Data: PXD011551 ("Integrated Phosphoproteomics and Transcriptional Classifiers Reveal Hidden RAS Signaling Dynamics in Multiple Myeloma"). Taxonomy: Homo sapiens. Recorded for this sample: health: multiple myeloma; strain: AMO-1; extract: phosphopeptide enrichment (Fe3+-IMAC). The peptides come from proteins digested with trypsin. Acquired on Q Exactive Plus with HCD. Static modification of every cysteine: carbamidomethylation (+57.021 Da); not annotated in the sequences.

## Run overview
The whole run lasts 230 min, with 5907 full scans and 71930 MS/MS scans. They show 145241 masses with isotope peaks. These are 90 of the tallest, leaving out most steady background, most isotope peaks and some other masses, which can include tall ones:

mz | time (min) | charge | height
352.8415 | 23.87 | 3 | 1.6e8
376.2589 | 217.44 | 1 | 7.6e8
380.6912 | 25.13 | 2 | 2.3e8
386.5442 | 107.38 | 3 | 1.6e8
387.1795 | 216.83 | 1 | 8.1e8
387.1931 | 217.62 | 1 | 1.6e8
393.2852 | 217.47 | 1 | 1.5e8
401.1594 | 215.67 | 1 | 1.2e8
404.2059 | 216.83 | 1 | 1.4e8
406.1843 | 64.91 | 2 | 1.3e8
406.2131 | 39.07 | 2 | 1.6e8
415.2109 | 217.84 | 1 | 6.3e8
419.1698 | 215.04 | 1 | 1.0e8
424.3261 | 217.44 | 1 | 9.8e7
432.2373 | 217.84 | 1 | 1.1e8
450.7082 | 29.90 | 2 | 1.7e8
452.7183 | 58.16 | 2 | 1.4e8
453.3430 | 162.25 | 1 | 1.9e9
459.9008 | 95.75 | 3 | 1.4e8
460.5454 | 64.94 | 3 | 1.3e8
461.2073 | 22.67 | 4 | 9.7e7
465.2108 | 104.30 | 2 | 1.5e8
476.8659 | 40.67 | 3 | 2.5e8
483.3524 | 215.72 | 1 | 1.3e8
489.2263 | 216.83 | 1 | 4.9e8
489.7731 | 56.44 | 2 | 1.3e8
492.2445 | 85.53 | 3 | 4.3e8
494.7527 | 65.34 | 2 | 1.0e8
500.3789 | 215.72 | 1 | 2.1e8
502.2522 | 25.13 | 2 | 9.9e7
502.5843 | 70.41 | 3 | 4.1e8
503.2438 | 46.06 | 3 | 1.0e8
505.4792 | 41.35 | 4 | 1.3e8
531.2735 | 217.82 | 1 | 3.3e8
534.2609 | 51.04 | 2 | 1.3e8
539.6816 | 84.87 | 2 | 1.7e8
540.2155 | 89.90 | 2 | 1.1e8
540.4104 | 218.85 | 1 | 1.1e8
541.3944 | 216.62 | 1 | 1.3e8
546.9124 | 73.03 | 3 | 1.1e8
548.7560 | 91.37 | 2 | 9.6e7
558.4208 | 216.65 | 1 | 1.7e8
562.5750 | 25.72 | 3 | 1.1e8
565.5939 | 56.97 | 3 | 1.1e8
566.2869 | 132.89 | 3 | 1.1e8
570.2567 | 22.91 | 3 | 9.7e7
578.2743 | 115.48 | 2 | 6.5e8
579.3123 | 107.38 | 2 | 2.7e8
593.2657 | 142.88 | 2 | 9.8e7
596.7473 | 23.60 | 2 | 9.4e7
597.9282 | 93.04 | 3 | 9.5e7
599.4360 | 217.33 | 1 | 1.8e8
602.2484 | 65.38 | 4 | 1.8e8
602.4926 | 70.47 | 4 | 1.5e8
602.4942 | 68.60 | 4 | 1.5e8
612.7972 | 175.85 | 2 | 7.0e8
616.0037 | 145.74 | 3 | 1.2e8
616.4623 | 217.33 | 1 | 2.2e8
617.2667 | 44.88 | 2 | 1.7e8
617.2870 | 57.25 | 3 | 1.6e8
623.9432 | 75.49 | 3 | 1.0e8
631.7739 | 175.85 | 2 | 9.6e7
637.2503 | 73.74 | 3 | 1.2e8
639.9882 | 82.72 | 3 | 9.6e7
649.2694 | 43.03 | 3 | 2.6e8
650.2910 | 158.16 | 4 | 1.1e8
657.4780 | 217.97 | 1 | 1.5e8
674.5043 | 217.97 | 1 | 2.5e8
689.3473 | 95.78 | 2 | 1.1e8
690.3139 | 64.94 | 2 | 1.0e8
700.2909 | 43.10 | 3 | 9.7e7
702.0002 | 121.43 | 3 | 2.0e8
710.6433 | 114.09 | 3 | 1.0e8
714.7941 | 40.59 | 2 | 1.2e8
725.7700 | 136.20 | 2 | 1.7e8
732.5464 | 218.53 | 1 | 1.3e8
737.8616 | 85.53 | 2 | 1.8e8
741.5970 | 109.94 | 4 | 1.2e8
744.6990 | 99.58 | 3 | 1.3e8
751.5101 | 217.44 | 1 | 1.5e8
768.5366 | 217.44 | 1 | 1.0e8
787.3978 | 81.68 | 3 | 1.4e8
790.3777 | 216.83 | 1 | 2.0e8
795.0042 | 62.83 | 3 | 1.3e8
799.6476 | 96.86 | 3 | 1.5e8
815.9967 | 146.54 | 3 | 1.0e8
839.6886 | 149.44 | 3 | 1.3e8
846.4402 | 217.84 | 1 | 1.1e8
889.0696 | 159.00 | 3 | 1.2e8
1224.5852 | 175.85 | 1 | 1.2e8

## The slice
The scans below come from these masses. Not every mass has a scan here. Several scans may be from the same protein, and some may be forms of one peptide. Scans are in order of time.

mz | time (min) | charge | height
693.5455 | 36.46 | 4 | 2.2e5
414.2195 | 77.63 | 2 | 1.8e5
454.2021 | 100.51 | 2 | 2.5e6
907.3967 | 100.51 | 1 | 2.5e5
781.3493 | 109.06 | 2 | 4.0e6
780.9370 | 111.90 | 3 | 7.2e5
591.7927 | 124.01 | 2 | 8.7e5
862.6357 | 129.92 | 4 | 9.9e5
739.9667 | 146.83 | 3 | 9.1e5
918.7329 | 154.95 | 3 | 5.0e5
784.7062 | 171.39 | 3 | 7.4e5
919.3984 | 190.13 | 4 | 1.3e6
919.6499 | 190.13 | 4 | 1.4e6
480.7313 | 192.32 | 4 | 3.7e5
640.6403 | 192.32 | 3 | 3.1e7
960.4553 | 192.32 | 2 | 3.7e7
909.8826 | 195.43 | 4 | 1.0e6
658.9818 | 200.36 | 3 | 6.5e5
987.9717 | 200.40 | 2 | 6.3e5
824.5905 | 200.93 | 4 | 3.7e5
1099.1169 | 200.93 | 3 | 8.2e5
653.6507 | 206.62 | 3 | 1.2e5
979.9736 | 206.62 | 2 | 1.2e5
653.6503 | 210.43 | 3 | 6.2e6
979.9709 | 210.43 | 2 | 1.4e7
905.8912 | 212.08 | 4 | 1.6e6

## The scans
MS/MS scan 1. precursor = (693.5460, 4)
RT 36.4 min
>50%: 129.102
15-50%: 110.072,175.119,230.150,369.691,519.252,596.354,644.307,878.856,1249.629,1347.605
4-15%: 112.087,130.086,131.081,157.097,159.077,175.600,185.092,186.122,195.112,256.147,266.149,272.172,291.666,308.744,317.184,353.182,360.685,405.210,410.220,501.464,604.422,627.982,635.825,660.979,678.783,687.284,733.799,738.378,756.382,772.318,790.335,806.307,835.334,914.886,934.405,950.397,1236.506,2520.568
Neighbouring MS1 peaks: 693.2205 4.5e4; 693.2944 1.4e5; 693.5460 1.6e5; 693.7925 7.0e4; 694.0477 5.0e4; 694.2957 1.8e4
Candidate sequences: no reliable match

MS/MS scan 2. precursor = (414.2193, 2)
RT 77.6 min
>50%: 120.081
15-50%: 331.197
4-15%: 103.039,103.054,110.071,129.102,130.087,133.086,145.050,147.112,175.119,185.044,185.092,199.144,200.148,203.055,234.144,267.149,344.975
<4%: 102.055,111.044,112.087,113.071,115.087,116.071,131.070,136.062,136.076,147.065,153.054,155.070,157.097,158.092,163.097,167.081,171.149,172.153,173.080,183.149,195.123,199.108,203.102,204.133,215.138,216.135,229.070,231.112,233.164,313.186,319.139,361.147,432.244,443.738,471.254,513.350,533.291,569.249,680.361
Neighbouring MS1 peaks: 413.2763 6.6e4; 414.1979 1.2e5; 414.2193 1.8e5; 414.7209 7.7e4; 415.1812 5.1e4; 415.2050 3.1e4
Candidate sequences:
- FFTTPSK | 99%
From: Ribosomal L1 domain-containing protein 1 (RSL1D1, O76021)
Marked peaks: [(147.112, "y1"), (234.144, "y2"), (331.197, "y3"), (432.244, "y4"), (533.291, "y5"), (267.149, "y5++"), (680.361, "y6"), (129.102, "y1-H2O"), (130.087, "y1-NH3"), (216.135, "y2-H2O"), (313.186, "y3-H2O"), (157.097, "PS-CO internal"), (167.081, "PS-H2O internal"), (185.092, "PS internal"), (199.108, "TP internal"), (203.102, "TT internal"), (120.081, "imm F")]

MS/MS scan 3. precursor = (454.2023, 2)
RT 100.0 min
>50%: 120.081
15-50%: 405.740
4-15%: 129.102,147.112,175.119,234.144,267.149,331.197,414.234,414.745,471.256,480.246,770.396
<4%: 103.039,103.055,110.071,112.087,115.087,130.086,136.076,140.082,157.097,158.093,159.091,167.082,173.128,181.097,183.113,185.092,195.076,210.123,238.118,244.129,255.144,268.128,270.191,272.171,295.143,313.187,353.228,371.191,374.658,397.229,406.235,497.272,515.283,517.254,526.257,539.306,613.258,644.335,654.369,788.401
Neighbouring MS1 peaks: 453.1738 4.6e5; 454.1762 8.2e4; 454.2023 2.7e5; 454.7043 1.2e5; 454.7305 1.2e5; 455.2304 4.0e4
Against scan 2, the neutral mass is about 79.97 Da heavier. The peaks in common include scan 2's y1, y2 and y3. Moved by the same mass: scan 2's y5 to 613.258.
Candidate sequences:
- FFTT[Phospho]PSK | 90%
- FFT[Phospho]TPSK | 10%
From: Ribosomal L1 domain-containing protein 1 (RSL1D1, O76021)
Marked peaks, assuming the first: [(147.112, "y1"), (234.144, "y2"), (331.197, "y3"), (613.258, "y5"), (295.143, "b2"), (129.102, "y1-H2O"), (130.086, "y1-NH3"), (313.187, "y3-H2O"), (414.234, "y4-H3PO4"), (515.283, "y5-H3PO4"), (267.149, "a2"), (157.097, "PS-CO internal"), (167.082, "PS-H2O internal"), (185.092, "PS internal"), (120.081, "imm F")]

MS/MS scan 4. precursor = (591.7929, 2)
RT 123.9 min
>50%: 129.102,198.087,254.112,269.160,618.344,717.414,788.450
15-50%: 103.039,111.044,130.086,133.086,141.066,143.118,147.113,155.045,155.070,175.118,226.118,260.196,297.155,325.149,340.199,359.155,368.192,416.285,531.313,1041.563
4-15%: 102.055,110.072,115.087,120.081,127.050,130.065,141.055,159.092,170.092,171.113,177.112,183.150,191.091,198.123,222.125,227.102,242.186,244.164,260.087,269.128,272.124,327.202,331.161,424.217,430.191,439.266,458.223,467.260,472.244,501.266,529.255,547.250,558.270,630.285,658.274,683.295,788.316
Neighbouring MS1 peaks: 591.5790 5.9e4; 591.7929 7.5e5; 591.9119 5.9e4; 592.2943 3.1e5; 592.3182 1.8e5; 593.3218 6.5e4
Candidate sequences:
- AS[Phospho]GVAVSDGVIK | 99%
From: Cofilin-1 (CFL1, P23528)
Marked peaks: [(147.113, "y1"), (260.196, "y2"), (416.285, "y4"), (531.313, "y5"), (618.344, "y6"), (717.414, "y7"), (788.450, "y8"), (129.102, "y1-H2O"), (130.086, "y1-NH3"), (242.186, "y2-H2O"), (141.066, "b2-H3PO4"), (198.087, "b3-H3PO4"), (297.155, "b4-H3PO4"), (368.192, "b5-H3PO4"), (467.260, "b6-H3PO4"), (143.118, "VA-CO internal"), (171.113, "VA internal"), (260.087, "SDG internal"), (272.124, "DGV internal"), (327.202, "GVAV internal"), (359.155, "VSDG internal")]

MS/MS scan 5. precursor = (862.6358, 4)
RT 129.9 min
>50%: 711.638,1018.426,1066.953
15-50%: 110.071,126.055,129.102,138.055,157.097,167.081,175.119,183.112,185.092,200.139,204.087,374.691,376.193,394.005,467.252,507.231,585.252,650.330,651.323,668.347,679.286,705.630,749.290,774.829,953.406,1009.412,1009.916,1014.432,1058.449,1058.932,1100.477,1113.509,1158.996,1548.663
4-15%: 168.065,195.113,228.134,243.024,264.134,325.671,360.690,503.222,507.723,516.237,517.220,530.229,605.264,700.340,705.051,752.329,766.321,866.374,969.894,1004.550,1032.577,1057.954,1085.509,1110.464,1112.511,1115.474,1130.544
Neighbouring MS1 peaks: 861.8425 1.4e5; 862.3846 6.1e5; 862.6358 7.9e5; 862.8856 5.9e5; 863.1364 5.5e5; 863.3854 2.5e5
Candidate sequences: no confident match

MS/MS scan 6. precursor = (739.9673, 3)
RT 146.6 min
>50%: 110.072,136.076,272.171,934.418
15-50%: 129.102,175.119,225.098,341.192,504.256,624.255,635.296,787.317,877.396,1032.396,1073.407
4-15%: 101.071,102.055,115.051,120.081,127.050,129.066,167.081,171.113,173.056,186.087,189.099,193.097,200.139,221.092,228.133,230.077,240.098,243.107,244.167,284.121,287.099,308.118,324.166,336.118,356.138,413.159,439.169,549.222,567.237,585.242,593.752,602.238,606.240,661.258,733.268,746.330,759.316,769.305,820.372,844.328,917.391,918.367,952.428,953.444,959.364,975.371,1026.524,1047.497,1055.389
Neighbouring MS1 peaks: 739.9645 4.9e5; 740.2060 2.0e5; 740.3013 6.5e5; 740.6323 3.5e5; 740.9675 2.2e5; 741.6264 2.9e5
Candidate sequences:
- HSMGPGGYGDNLGGGQMYS[Phospho]PR | 99%
From: Pre-B-cell leukemia transcription factor 2 (PBX2, P40425)
Marked peaks: [(175.119, "y1"), (272.171, "y2"), (439.169, "y3"), (602.238, "y4"), (733.268, "y5"), (975.371, "y8"), (1032.396, "y9"), (225.098, "b2"), (356.138, "b3"), (413.159, "b4"), (567.237, "b6"), (284.121, "b6++"), (624.255, "b7"), (787.317, "b8"), (959.364, "b10"), (1073.407, "b11"), (593.752, "b12++"), (341.192, "y3-H3PO4"), (504.256, "y4-H3PO4"), (635.296, "y5-H3PO4"), (820.372, "y7-H3PO4"), (877.396, "y8-H3PO4"), (934.418, "y9-H3PO4"), (1047.497, "y10-H3PO4"), (549.222, "b6-H2O"), (606.240, "b7-H2O"), (769.305, "b8-H2O"), (1055.389, "b11-H2O"), (585.242, "b12-NH3++"), (115.051, "GG internal"), (171.113, "LG internal"), (173.056, "GD internal"), (186.087, "GQ internal"), (193.097, "GY-CO internal"), (200.139, "NL-CO internal"), (221.092, "GY internal"), (228.133, "NL internal"), (230.077, "DN internal"), (243.107, "GGQ internal"), (287.099, "GDN internal"), (336.118, "YGD internal"), (101.071, "imm Q"), (110.072, "imm H"), (136.076, "imm Y")]

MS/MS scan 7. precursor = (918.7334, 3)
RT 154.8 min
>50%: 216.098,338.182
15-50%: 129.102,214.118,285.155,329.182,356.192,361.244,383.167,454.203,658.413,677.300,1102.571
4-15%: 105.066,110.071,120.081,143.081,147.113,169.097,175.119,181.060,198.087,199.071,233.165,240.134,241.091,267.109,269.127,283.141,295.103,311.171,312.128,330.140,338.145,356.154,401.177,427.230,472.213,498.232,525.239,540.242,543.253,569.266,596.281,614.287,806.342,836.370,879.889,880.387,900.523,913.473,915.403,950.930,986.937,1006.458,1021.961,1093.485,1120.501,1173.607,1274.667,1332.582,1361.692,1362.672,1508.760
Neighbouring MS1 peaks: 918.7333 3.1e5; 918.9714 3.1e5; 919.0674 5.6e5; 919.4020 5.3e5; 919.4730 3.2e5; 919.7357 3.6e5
Candidate sequences:
- GGGSAAAAAAAAASGGGVS[Phospho]PDNSIEHSDYR | 95%
From: Pre-B-cell leukemia transcription factor 2 (PBX2, P40425)
Marked peaks: [(175.119, "y1"), (338.182, "y2"), (540.242, "y4"), (677.300, "y5"), (806.342, "y6"), (1006.458, "y8"), (1120.501, "y9"), (1332.582, "y11"), (330.140, "b5"), (401.177, "b6"), (472.213, "b7"), (543.253, "b8"), (614.287, "b9"), (836.370, "y16-H3PO4++"), (879.889, "y17-H3PO4++"), (915.403, "y18-H3PO4++"), (950.930, "y19-H3PO4++"), (1021.961, "y21-H3PO4++"), (241.091, "b4-H2O"), (312.128, "b5-H2O"), (383.167, "b6-H2O"), (454.203, "b7-H2O"), (525.239, "b8-H2O"), (596.281, "b9-H2O"), (198.087, "GSA-H2O internal"), (214.118, "AAA internal"), (216.098, "GSA internal"), (285.155, "AAAA internal"), (110.071, "imm H"), (880.387, "y17-H3PO4++ iso1")]

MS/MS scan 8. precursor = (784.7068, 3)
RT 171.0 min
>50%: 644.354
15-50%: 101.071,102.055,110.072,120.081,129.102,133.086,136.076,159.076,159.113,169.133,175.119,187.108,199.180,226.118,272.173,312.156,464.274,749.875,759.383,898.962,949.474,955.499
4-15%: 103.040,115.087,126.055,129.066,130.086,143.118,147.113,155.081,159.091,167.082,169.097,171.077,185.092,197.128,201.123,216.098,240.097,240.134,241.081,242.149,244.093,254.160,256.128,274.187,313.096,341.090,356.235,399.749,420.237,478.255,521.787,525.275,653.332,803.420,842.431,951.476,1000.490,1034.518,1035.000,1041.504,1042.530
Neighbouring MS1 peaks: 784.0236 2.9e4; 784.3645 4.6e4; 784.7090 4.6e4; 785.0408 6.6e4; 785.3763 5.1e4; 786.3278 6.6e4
Candidate sequences:
- TGLS[Phospho]IRSSQEEEPVDPQLMR | 40%
- TGLSIRSS[Phospho]QEEEPVDPQLMR | 30%
- TGLSIRS[Phospho]SQEEEPVDPQLMR | 20%
From: Pre-B-cell leukemia transcription factor 2 (PBX2, P40425)
Marked peaks, assuming the first: [(175.119, "y1"), (644.354, "y5"), (759.383, "y6"), (955.499, "y8"), (478.255, "y8++"), (159.076, "b2"), (312.156, "PVD internal"), (101.071, "imm Q"), (102.055, "imm E")]

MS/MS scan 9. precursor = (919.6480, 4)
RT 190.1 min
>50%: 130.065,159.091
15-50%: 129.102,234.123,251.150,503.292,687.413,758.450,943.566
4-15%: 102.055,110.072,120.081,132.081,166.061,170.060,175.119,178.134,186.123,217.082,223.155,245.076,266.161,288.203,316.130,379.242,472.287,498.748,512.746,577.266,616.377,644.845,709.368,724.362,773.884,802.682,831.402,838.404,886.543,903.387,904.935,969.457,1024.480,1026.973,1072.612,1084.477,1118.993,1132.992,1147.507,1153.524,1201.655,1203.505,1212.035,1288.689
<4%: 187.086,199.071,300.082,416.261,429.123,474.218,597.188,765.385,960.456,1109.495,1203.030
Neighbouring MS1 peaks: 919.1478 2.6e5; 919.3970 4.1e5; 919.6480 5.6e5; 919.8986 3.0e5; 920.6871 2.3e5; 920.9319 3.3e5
Candidate sequences:
- LHKTEDGGWEWS[Phospho]DDEFDEESEEGKAAISQLR picked at isotope +2 | 99%
From: Serine/threonine-protein kinase OSR1 (OXSR1, O95747)
Marked peaks: [(175.119, "y1"), (288.203, "y2"), (416.261, "y3"), (503.292, "y4"), (616.377, "y5"), (687.413, "y6"), (758.450, "y7"), (886.543, "y8"), (943.566, "y9"), (472.287, "y9++"), (1072.612, "y10"), (1201.655, "y11"), (1288.689, "y12"), (644.845, "y12++"), (709.368, "y13++"), (773.884, "y14++"), (831.402, "y15++"), (904.935, "y16++"), (969.457, "y17++"), (1026.973, "y18++"), (1084.477, "y19++"), (251.150, "b2"), (379.242, "b3"), (724.362, "b6"), (838.404, "b8"), (1024.480, "b9"), (512.746, "b9++"), (1153.524, "b10"), (577.266, "b10++"), (960.456, "y17-H2O++"), (1118.993, "y20-H3PO4++"), (1212.035, "y21-H3PO4++"), (223.155, "a2"), (186.123, "GK internal"), (199.071, "ES-H2O internal"), (217.082, "ES internal"), (245.076, "ED internal"), (266.161, "HK internal"), (316.130, "WE internal"), (474.218, "KTED internal"), (102.055, "imm E"), (110.072, "imm H"), (120.081, "imm F"), (159.091, "imm W")]

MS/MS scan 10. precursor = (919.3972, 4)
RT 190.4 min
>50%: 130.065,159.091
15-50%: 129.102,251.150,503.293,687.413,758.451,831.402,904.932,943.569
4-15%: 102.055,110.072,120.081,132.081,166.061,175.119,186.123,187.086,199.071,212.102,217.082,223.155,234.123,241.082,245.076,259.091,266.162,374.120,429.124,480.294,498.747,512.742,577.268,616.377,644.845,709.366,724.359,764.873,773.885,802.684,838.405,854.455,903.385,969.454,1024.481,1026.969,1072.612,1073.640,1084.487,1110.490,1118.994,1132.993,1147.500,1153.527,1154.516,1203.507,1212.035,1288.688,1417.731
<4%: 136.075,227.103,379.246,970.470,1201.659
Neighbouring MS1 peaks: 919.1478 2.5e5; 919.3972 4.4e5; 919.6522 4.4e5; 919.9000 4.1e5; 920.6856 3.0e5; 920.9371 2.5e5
Candidate sequences:
- LHKTEDGGWEWS[Phospho]DDEFDEESEEGKAAISQLR picked at isotope +1 | 99%
From: Serine/threonine-protein kinase OSR1 (OXSR1, O95747)
Marked peaks: [(175.119, "y1"), (503.293, "y4"), (616.377, "y5"), (687.413, "y6"), (758.451, "y7"), (943.569, "y9"), (1072.612, "y10"), (1201.659, "y11"), (1288.688, "y12"), (644.845, "y12++"), (1417.731, "y13"), (709.366, "y13++"), (773.885, "y14++"), (831.402, "y15++"), (904.932, "y16++"), (969.454, "y17++"), (1026.969, "y18++"), (1084.487, "y19++"), (251.150, "b2"), (379.246, "b3"), (480.294, "b4"), (724.359, "b6"), (838.405, "b8"), (1024.481, "b9"), (512.742, "b9++"), (1153.527, "b10"), (577.268, "b10++"), (764.873, "y14-H2O++"), (1118.994, "y20-H3PO4++"), (1212.035, "y21-H3PO4++"), (223.155, "a2"), (186.123, "GK internal"), (199.071, "ES-H2O internal"), (217.082, "ES internal"), (241.082, "EE-H2O internal"), (245.076, "ED internal"), (259.091, "EE internal"), (266.162, "HK internal"), (374.120, "DEE internal"), (102.055, "imm E"), (110.072, "imm H"), (120.081, "imm F"), (159.091, "imm W")]

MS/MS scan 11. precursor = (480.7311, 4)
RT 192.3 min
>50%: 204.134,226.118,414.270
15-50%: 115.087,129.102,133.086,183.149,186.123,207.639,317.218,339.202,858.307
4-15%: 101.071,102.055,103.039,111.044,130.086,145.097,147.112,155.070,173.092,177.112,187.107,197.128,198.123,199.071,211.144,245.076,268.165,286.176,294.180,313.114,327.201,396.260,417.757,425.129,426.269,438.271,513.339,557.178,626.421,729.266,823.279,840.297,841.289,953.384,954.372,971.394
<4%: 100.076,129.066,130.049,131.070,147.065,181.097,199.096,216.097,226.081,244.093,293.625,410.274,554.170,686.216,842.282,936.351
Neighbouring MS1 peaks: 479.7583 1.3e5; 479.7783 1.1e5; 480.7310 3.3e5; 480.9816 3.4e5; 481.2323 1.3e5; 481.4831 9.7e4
Candidate sequences:
- ATNES[Phospho]EDEIPQLVPIGK | 95%
From: Ribosomal L1 domain-containing protein 1 (RSL1D1, O76021)
Marked peaks: [(147.112, "y1"), (204.134, "y2"), (317.218, "y3"), (414.270, "y4"), (207.639, "y4++"), (513.339, "y5"), (626.421, "y6"), (426.269, "y8++"), (173.092, "b2"), (129.102, "y1-H2O"), (130.086, "y1-NH3"), (186.123, "y2-H2O"), (187.107, "y2-NH3"), (396.260, "y4-H2O"), (417.757, "y8-NH3++"), (729.266, "b7-H3PO4"), (858.307, "b8-H3PO4"), (971.394, "b9-H3PO4"), (145.097, "a2"), (268.165, "PIG internal"), (339.202, "IPQ internal"), (438.271, "PQLV internal"), (101.071, "imm Q"), (102.055, "imm E")]

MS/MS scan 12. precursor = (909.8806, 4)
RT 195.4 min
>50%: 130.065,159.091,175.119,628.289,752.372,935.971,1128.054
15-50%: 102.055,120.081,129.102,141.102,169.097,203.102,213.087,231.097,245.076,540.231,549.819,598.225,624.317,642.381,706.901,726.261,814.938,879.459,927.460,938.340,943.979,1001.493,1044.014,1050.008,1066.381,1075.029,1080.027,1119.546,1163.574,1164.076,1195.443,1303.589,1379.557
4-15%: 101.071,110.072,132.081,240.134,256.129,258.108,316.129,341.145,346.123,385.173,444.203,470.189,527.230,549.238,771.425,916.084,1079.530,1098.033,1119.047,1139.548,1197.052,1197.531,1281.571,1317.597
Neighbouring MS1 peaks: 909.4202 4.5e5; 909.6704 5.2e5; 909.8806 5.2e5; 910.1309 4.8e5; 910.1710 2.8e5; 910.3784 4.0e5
Candidate sequences:
- TEDGGWEWS[Phospho]DDEFDEESEEGKAAISQLRSPR picked at isotope +1 | 90%
From: Serine/threonine-protein kinase OSR1 (OXSR1, O95747)
Marked peaks: [(175.119, "y1"), (549.819, "y10++"), (642.381, "y12++"), (706.901, "y13++"), (771.425, "y14++"), (814.938, "y15++"), (879.459, "y16++"), (943.979, "y17++"), (1001.493, "y18++"), (1075.029, "y19++"), (1139.548, "y20++"), (1197.052, "y21++"), (231.097, "b2"), (346.123, "b3"), (213.087, "b2-H2O"), (203.102, "a2"), (101.071, "imm Q"), (102.055, "imm E"), (120.081, "imm F"), (159.091, "imm W")]

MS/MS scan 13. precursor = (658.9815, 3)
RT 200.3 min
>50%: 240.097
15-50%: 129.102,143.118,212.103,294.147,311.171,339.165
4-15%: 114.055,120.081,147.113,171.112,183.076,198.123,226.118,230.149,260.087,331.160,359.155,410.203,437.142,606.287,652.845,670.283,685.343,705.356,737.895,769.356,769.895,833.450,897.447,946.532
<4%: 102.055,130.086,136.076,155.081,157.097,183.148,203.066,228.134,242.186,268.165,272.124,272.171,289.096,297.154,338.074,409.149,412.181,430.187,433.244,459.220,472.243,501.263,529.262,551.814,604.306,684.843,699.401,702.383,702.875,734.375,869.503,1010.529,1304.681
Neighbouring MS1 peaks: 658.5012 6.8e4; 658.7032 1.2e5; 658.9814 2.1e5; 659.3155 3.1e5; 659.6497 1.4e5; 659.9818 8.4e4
Candidate sequences:
- [Acetyl]-AS[Phospho]GVAVSDGVIKVFNDM[Oxidation]K | 99%
From: Cofilin-1 (CFL1, P23528)
Marked peaks: [(147.113, "y1"), (294.147, "y2"), (670.283, "y5"), (769.356, "y6"), (897.447, "y7"), (1010.529, "y8"), (684.843, "y12++"), (734.375, "y13++"), (769.895, "y14++"), (114.055, "b1"), (338.074, "b3"), (437.142, "b4"), (129.102, "y1-H2O"), (130.086, "y1-NH3"), (230.149, "y2-CH4SO"), (459.220, "y4-CH4SO"), (606.287, "y5-CH4SO"), (705.356, "y6-CH4SO"), (833.450, "y7-CH4SO"), (946.532, "y8-CH4SO"), (1304.681, "y12-CH4SO"), (652.845, "y12-CH4SO++"), (737.895, "y14-CH4SO++"), (183.076, "b2-H3PO4"), (240.097, "b3-H3PO4"), (339.165, "b4-H3PO4"), (410.203, "b5-H3PO4"), (409.149, "a4"), (143.118, "VA-CO internal"), (157.097, "GV internal"), (171.112, "VA internal"), (203.066, "SD internal"), (228.134, "GVA internal"), (242.186, "IK internal"), (260.087, "SDG internal"), (272.124, "DGV internal"), (359.155, "VSDG internal"), (120.081, "imm F"), (685.343, "y12++ iso1")]

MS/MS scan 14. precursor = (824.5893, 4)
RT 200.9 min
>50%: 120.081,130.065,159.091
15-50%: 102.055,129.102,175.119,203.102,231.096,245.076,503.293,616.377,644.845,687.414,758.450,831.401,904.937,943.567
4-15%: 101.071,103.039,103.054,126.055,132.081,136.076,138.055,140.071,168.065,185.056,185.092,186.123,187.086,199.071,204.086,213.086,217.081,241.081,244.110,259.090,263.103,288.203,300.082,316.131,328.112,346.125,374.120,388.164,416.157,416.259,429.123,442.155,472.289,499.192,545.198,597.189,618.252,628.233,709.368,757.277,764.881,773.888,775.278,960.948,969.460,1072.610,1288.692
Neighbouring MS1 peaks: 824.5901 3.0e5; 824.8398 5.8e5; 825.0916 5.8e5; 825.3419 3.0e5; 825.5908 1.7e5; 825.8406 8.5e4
Candidate sequences:
- TEDGGWEWS[Phospho]DDEFDEESEEGKAAISQLR | 99%
From: Serine/threonine-protein kinase OSR1 (OXSR1, O95747)
Marked peaks: [(175.119, "y1"), (288.203, "y2"), (416.259, "y3"), (503.293, "y4"), (616.377, "y5"), (687.414, "y6"), (758.450, "y7"), (943.567, "y9"), (472.289, "y9++"), (1072.610, "y10"), (1288.692, "y12"), (644.845, "y12++"), (709.368, "y13++"), (773.888, "y14++"), (831.401, "y15++"), (904.937, "y16++"), (969.460, "y17++"), (231.096, "b2"), (346.125, "b3"), (764.881, "y14-H2O++"), (960.948, "y17-NH3++"), (213.086, "b2-H2O"), (328.112, "b3-H2O"), (442.155, "b5-H2O"), (628.233, "b6-H2O"), (757.277, "b7-H2O"), (203.102, "a2"), (186.123, "GK internal"), (199.071, "ES-H2O internal"), (217.081, "ES internal"), (241.081, "EE-H2O internal"), (244.110, "GW internal"), (245.076, "ED internal"), (259.090, "EE internal"), (263.103, "FD internal"), (316.131, "WE internal"), (374.120, "DEE internal"), (416.157, "DGGW internal"), (101.071, "imm Q"), (102.055, "imm E"), (120.081, "imm F"), (159.091, "imm W")]

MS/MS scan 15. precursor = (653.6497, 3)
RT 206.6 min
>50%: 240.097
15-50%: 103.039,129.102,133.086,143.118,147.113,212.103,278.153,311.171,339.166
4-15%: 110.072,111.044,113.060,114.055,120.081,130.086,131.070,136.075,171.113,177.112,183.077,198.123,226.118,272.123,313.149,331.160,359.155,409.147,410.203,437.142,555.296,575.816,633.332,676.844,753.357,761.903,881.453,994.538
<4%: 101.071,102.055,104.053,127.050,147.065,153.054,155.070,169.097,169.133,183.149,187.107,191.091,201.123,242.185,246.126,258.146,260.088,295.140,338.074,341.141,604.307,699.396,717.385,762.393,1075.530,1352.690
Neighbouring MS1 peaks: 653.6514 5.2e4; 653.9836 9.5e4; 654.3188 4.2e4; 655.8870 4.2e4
Relative to scan 13, the neutral mass is about 16.00 Da lighter. Shared peaks include that scan's b1, b3, b4 and y1. Shifted by that mass, divided by the ion's charge: that scan's y2 to 278.153, y6 to 753.357, y7 to 881.453, y8 to 994.538, y12++ to 676.844.
Candidate sequences:
- [Acetyl]-AS[Phospho]GVAVSDGVIKVFNDMK | 99%
From: Cofilin-1 (CFL1, P23528)
Marked peaks: [(147.113, "y1"), (278.153, "y2"), (753.357, "y6"), (881.453, "y7"), (994.538, "y8"), (575.816, "y10++"), (633.332, "y11++"), (1352.690, "y12"), (676.844, "y12++"), (761.903, "y14++"), (114.055, "b1"), (338.074, "b3"), (437.142, "b4"), (129.102, "y1-H2O"), (130.086, "y1-NH3"), (183.077, "b2-H3PO4"), (240.097, "b3-H3PO4"), (339.166, "b4-H3PO4"), (410.203, "b5-H3PO4"), (409.147, "a4"), (143.118, "VA-CO internal"), (169.097, "VS-H2O internal"), (171.113, "VA internal"), (187.107, "VS internal"), (242.185, "IK internal"), (258.146, "AVS internal"), (260.088, "SDG internal"), (272.123, "DGV internal"), (359.155, "VSDG internal"), (104.053, "imm M"), (120.081, "imm F")]

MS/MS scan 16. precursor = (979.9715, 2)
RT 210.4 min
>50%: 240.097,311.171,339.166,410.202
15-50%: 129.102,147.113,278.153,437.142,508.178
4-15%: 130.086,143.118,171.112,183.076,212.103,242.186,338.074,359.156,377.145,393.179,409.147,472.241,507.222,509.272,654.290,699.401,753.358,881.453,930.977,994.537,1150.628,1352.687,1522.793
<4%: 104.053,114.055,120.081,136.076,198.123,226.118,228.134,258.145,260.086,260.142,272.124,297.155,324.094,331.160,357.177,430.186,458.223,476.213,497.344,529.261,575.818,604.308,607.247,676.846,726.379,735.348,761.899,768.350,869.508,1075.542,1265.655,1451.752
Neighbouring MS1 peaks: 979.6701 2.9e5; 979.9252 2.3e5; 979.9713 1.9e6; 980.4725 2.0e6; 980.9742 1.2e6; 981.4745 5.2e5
Same neutral mass as scan 15, in a different charge state, but 4 min later. Shared peaks include that scan's y2, y6, y7, y8, y10++, y12, y12++ and y14++.
Candidate sequences:
- [Acetyl]-AS[Phospho]GVAVSDGVIKVFNDMK | 99%
From: Cofilin-1 (CFL1, P23528)
Marked peaks: [(147.113, "y1"), (278.153, "y2"), (393.179, "y3"), (507.222, "y4"), (654.290, "y5"), (753.358, "y6"), (881.453, "y7"), (994.537, "y8"), (1150.628, "y10"), (575.818, "y10++"), (1265.655, "y11"), (1352.687, "y12"), (676.846, "y12++"), (1451.752, "y13"), (726.379, "y13++"), (1522.793, "y14"), (761.899, "y14++"), (114.055, "b1"), (338.074, "b3"), (437.142, "b4"), (508.178, "b5"), (607.247, "b6"), (129.102, "y1-H2O"), (130.086, "y1-NH3"), (260.142, "y2-H2O"), (735.348, "y6-H2O"), (183.076, "b2-H3PO4"), (240.097, "b3-H3PO4"), (339.166, "b4-H3PO4"), (410.202, "b5-H3PO4"), (509.272, "b6-H3PO4"), (768.350, "b9-H3PO4"), (409.147, "a4"), (930.977, "prec-H3PO4++"), (143.118, "VA-CO internal"), (171.112, "VA internal"), (228.134, "GVA internal"), (242.186, "IK internal"), (258.145, "AVS internal"), (260.086, "SDG internal"), (272.124, "DGV internal"), (324.094, "S[Phospho]GV internal"), (359.156, "VSDG internal"), (377.145, "FND internal"), (476.213, "VFND internal"), (104.053, "imm M"), (120.081, "imm F")]

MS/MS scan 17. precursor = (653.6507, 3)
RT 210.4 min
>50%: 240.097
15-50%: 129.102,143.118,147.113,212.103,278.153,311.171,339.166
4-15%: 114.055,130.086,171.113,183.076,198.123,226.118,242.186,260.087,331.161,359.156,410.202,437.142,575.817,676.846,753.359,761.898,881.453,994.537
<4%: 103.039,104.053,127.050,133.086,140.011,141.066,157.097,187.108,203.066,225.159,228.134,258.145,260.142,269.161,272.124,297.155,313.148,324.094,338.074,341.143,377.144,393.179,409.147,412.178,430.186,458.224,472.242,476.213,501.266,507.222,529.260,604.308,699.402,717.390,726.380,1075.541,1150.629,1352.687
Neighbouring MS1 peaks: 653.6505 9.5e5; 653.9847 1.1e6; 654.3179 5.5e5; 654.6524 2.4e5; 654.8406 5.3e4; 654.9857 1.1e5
Same neutral mass as scan 16, at another charge and at about the same time. Shared peaks include scan 16's y7, y8, y10, y10++, y12, y12++, y13++ and y14++.
Candidate sequences:
- [Acetyl]-AS[Phospho]GVAVSDGVIKVFNDMK | 99%
From: Cofilin-1 (CFL1, P23528)
Marked peaks: [(147.113, "y1"), (278.153, "y2"), (393.179, "y3"), (507.222, "y4"), (753.359, "y6"), (881.453, "y7"), (994.537, "y8"), (1150.629, "y10"), (575.817, "y10++"), (1352.687, "y12"), (676.846, "y12++"), (726.380, "y13++"), (761.898, "y14++"), (114.055, "b1"), (338.074, "b3"), (437.142, "b4"), (129.102, "y1-H2O"), (130.086, "y1-NH3"), (260.142, "y2-H2O"), (183.076, "b2-H3PO4"), (240.097, "b3-H3PO4"), (339.166, "b4-H3PO4"), (410.202, "b5-H3PO4"), (409.147, "a4"), (143.118, "VA-CO internal"), (157.097, "GV internal"), (171.113, "VA internal"), (187.108, "VS internal"), (203.066, "SD internal"), (228.134, "GVA internal"), (242.186, "IK internal"), (258.145, "AVS internal"), (260.087, "SDG internal"), (272.124, "DGV internal"), (324.094, "S[Phospho]GV internal"), (359.156, "VSDG internal"), (377.144, "FND internal"), (476.213, "VFND internal"), (104.053, "imm M")]

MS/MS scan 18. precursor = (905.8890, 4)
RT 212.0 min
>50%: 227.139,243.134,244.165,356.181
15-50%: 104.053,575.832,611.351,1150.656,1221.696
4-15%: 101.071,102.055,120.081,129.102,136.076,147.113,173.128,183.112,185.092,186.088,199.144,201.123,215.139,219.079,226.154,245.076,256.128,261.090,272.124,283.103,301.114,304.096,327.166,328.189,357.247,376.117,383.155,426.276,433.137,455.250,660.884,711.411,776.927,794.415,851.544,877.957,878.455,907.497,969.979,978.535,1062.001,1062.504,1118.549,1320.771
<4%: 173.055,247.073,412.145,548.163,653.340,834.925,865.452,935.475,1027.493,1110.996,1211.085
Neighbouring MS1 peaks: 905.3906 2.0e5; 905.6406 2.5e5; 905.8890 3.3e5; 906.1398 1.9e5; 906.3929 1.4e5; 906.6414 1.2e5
Candidate sequences: no peptide assigned

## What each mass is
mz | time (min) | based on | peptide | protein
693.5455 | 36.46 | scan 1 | unknown | -
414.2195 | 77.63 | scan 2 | FFTTPSK | RSL1D1
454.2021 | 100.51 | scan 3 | FFTT[Phospho]PSK (site uncertain) | RSL1D1
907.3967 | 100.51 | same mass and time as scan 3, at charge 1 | FFTT[Phospho]PSK (site uncertain) | RSL1D1
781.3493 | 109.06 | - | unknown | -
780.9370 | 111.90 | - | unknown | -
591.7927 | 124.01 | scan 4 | AS[Phospho]GVAVSDGVIK | CFL1
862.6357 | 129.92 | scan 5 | unknown | -
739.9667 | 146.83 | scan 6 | HSMGPGGYGDNLGGGQMYS[Phospho]PR | PBX2
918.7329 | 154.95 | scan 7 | GGGSAAAAAAAAASGGGVS[Phospho]PDNSIEHSDYR | PBX2
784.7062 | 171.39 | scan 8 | TGLS[Phospho]IRSSQEEEPVDPQLMR (site uncertain) | PBX2
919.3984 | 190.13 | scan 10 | LHKTEDGGWEWS[Phospho]DDEFDEESEEGKAAISQLR picked at isotope +1 | OXSR1
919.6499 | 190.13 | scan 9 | LHKTEDGGWEWS[Phospho]DDEFDEESEEGKAAISQLR picked at isotope +2 | OXSR1
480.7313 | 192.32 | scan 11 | ATNES[Phospho]EDEIPQLVPIGK | RSL1D1
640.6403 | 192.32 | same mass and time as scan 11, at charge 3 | ATNES[Phospho]EDEIPQLVPIGK | RSL1D1
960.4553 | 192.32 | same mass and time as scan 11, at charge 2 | ATNES[Phospho]EDEIPQLVPIGK | RSL1D1
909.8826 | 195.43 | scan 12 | TEDGGWEWS[Phospho]DDEFDEESEEGKAAISQLRSPR picked at isotope +1 | OXSR1
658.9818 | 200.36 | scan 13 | [Acetyl]-AS[Phospho]GVAVSDGVIKVFNDM[Oxidation]K | CFL1
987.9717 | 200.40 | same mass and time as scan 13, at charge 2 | [Acetyl]-AS[Phospho]GVAVSDGVIKVFNDM[Oxidation]K | CFL1
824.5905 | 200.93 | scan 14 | TEDGGWEWS[Phospho]DDEFDEESEEGKAAISQLR | OXSR1
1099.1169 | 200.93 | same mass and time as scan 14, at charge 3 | TEDGGWEWS[Phospho]DDEFDEESEEGKAAISQLR | OXSR1
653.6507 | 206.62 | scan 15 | [Acetyl]-AS[Phospho]GVAVSDGVIKVFNDMK | CFL1
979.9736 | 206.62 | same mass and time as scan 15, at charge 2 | [Acetyl]-AS[Phospho]GVAVSDGVIKVFNDMK | CFL1
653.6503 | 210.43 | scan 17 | [Acetyl]-AS[Phospho]GVAVSDGVIKVFNDMK | CFL1
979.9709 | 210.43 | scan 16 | [Acetyl]-AS[Phospho]GVAVSDGVIKVFNDMK | CFL1
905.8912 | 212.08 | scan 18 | unknown | -

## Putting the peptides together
- Scans 2, 3 and 11: 2 peptides of Ribosomal L1 domain-containing protein 1 (RSL1D1, O76021). These scans cover residues 357-373 and 462-468 of its 490 residues.
- Scans 4, 13, 15, 16 and 17: 2 peptides of Cofilin-1 (CFL1, P23528). These scans cover residues 2-19 of its 166 residues.
- Scans 6, 7 and 8: 3 peptides of Pre-B-cell leukemia transcription factor 2 (PBX2, P40425). These scans cover residues 98-117, 133-162 and 377-397 of its 430 residues.
- Scans 9, 10, 12 and 14: 3 peptides of Serine/threonine-protein kinase OSR1 (OXSR1, O95747). These scans cover residues 328-361 of its 527 residues.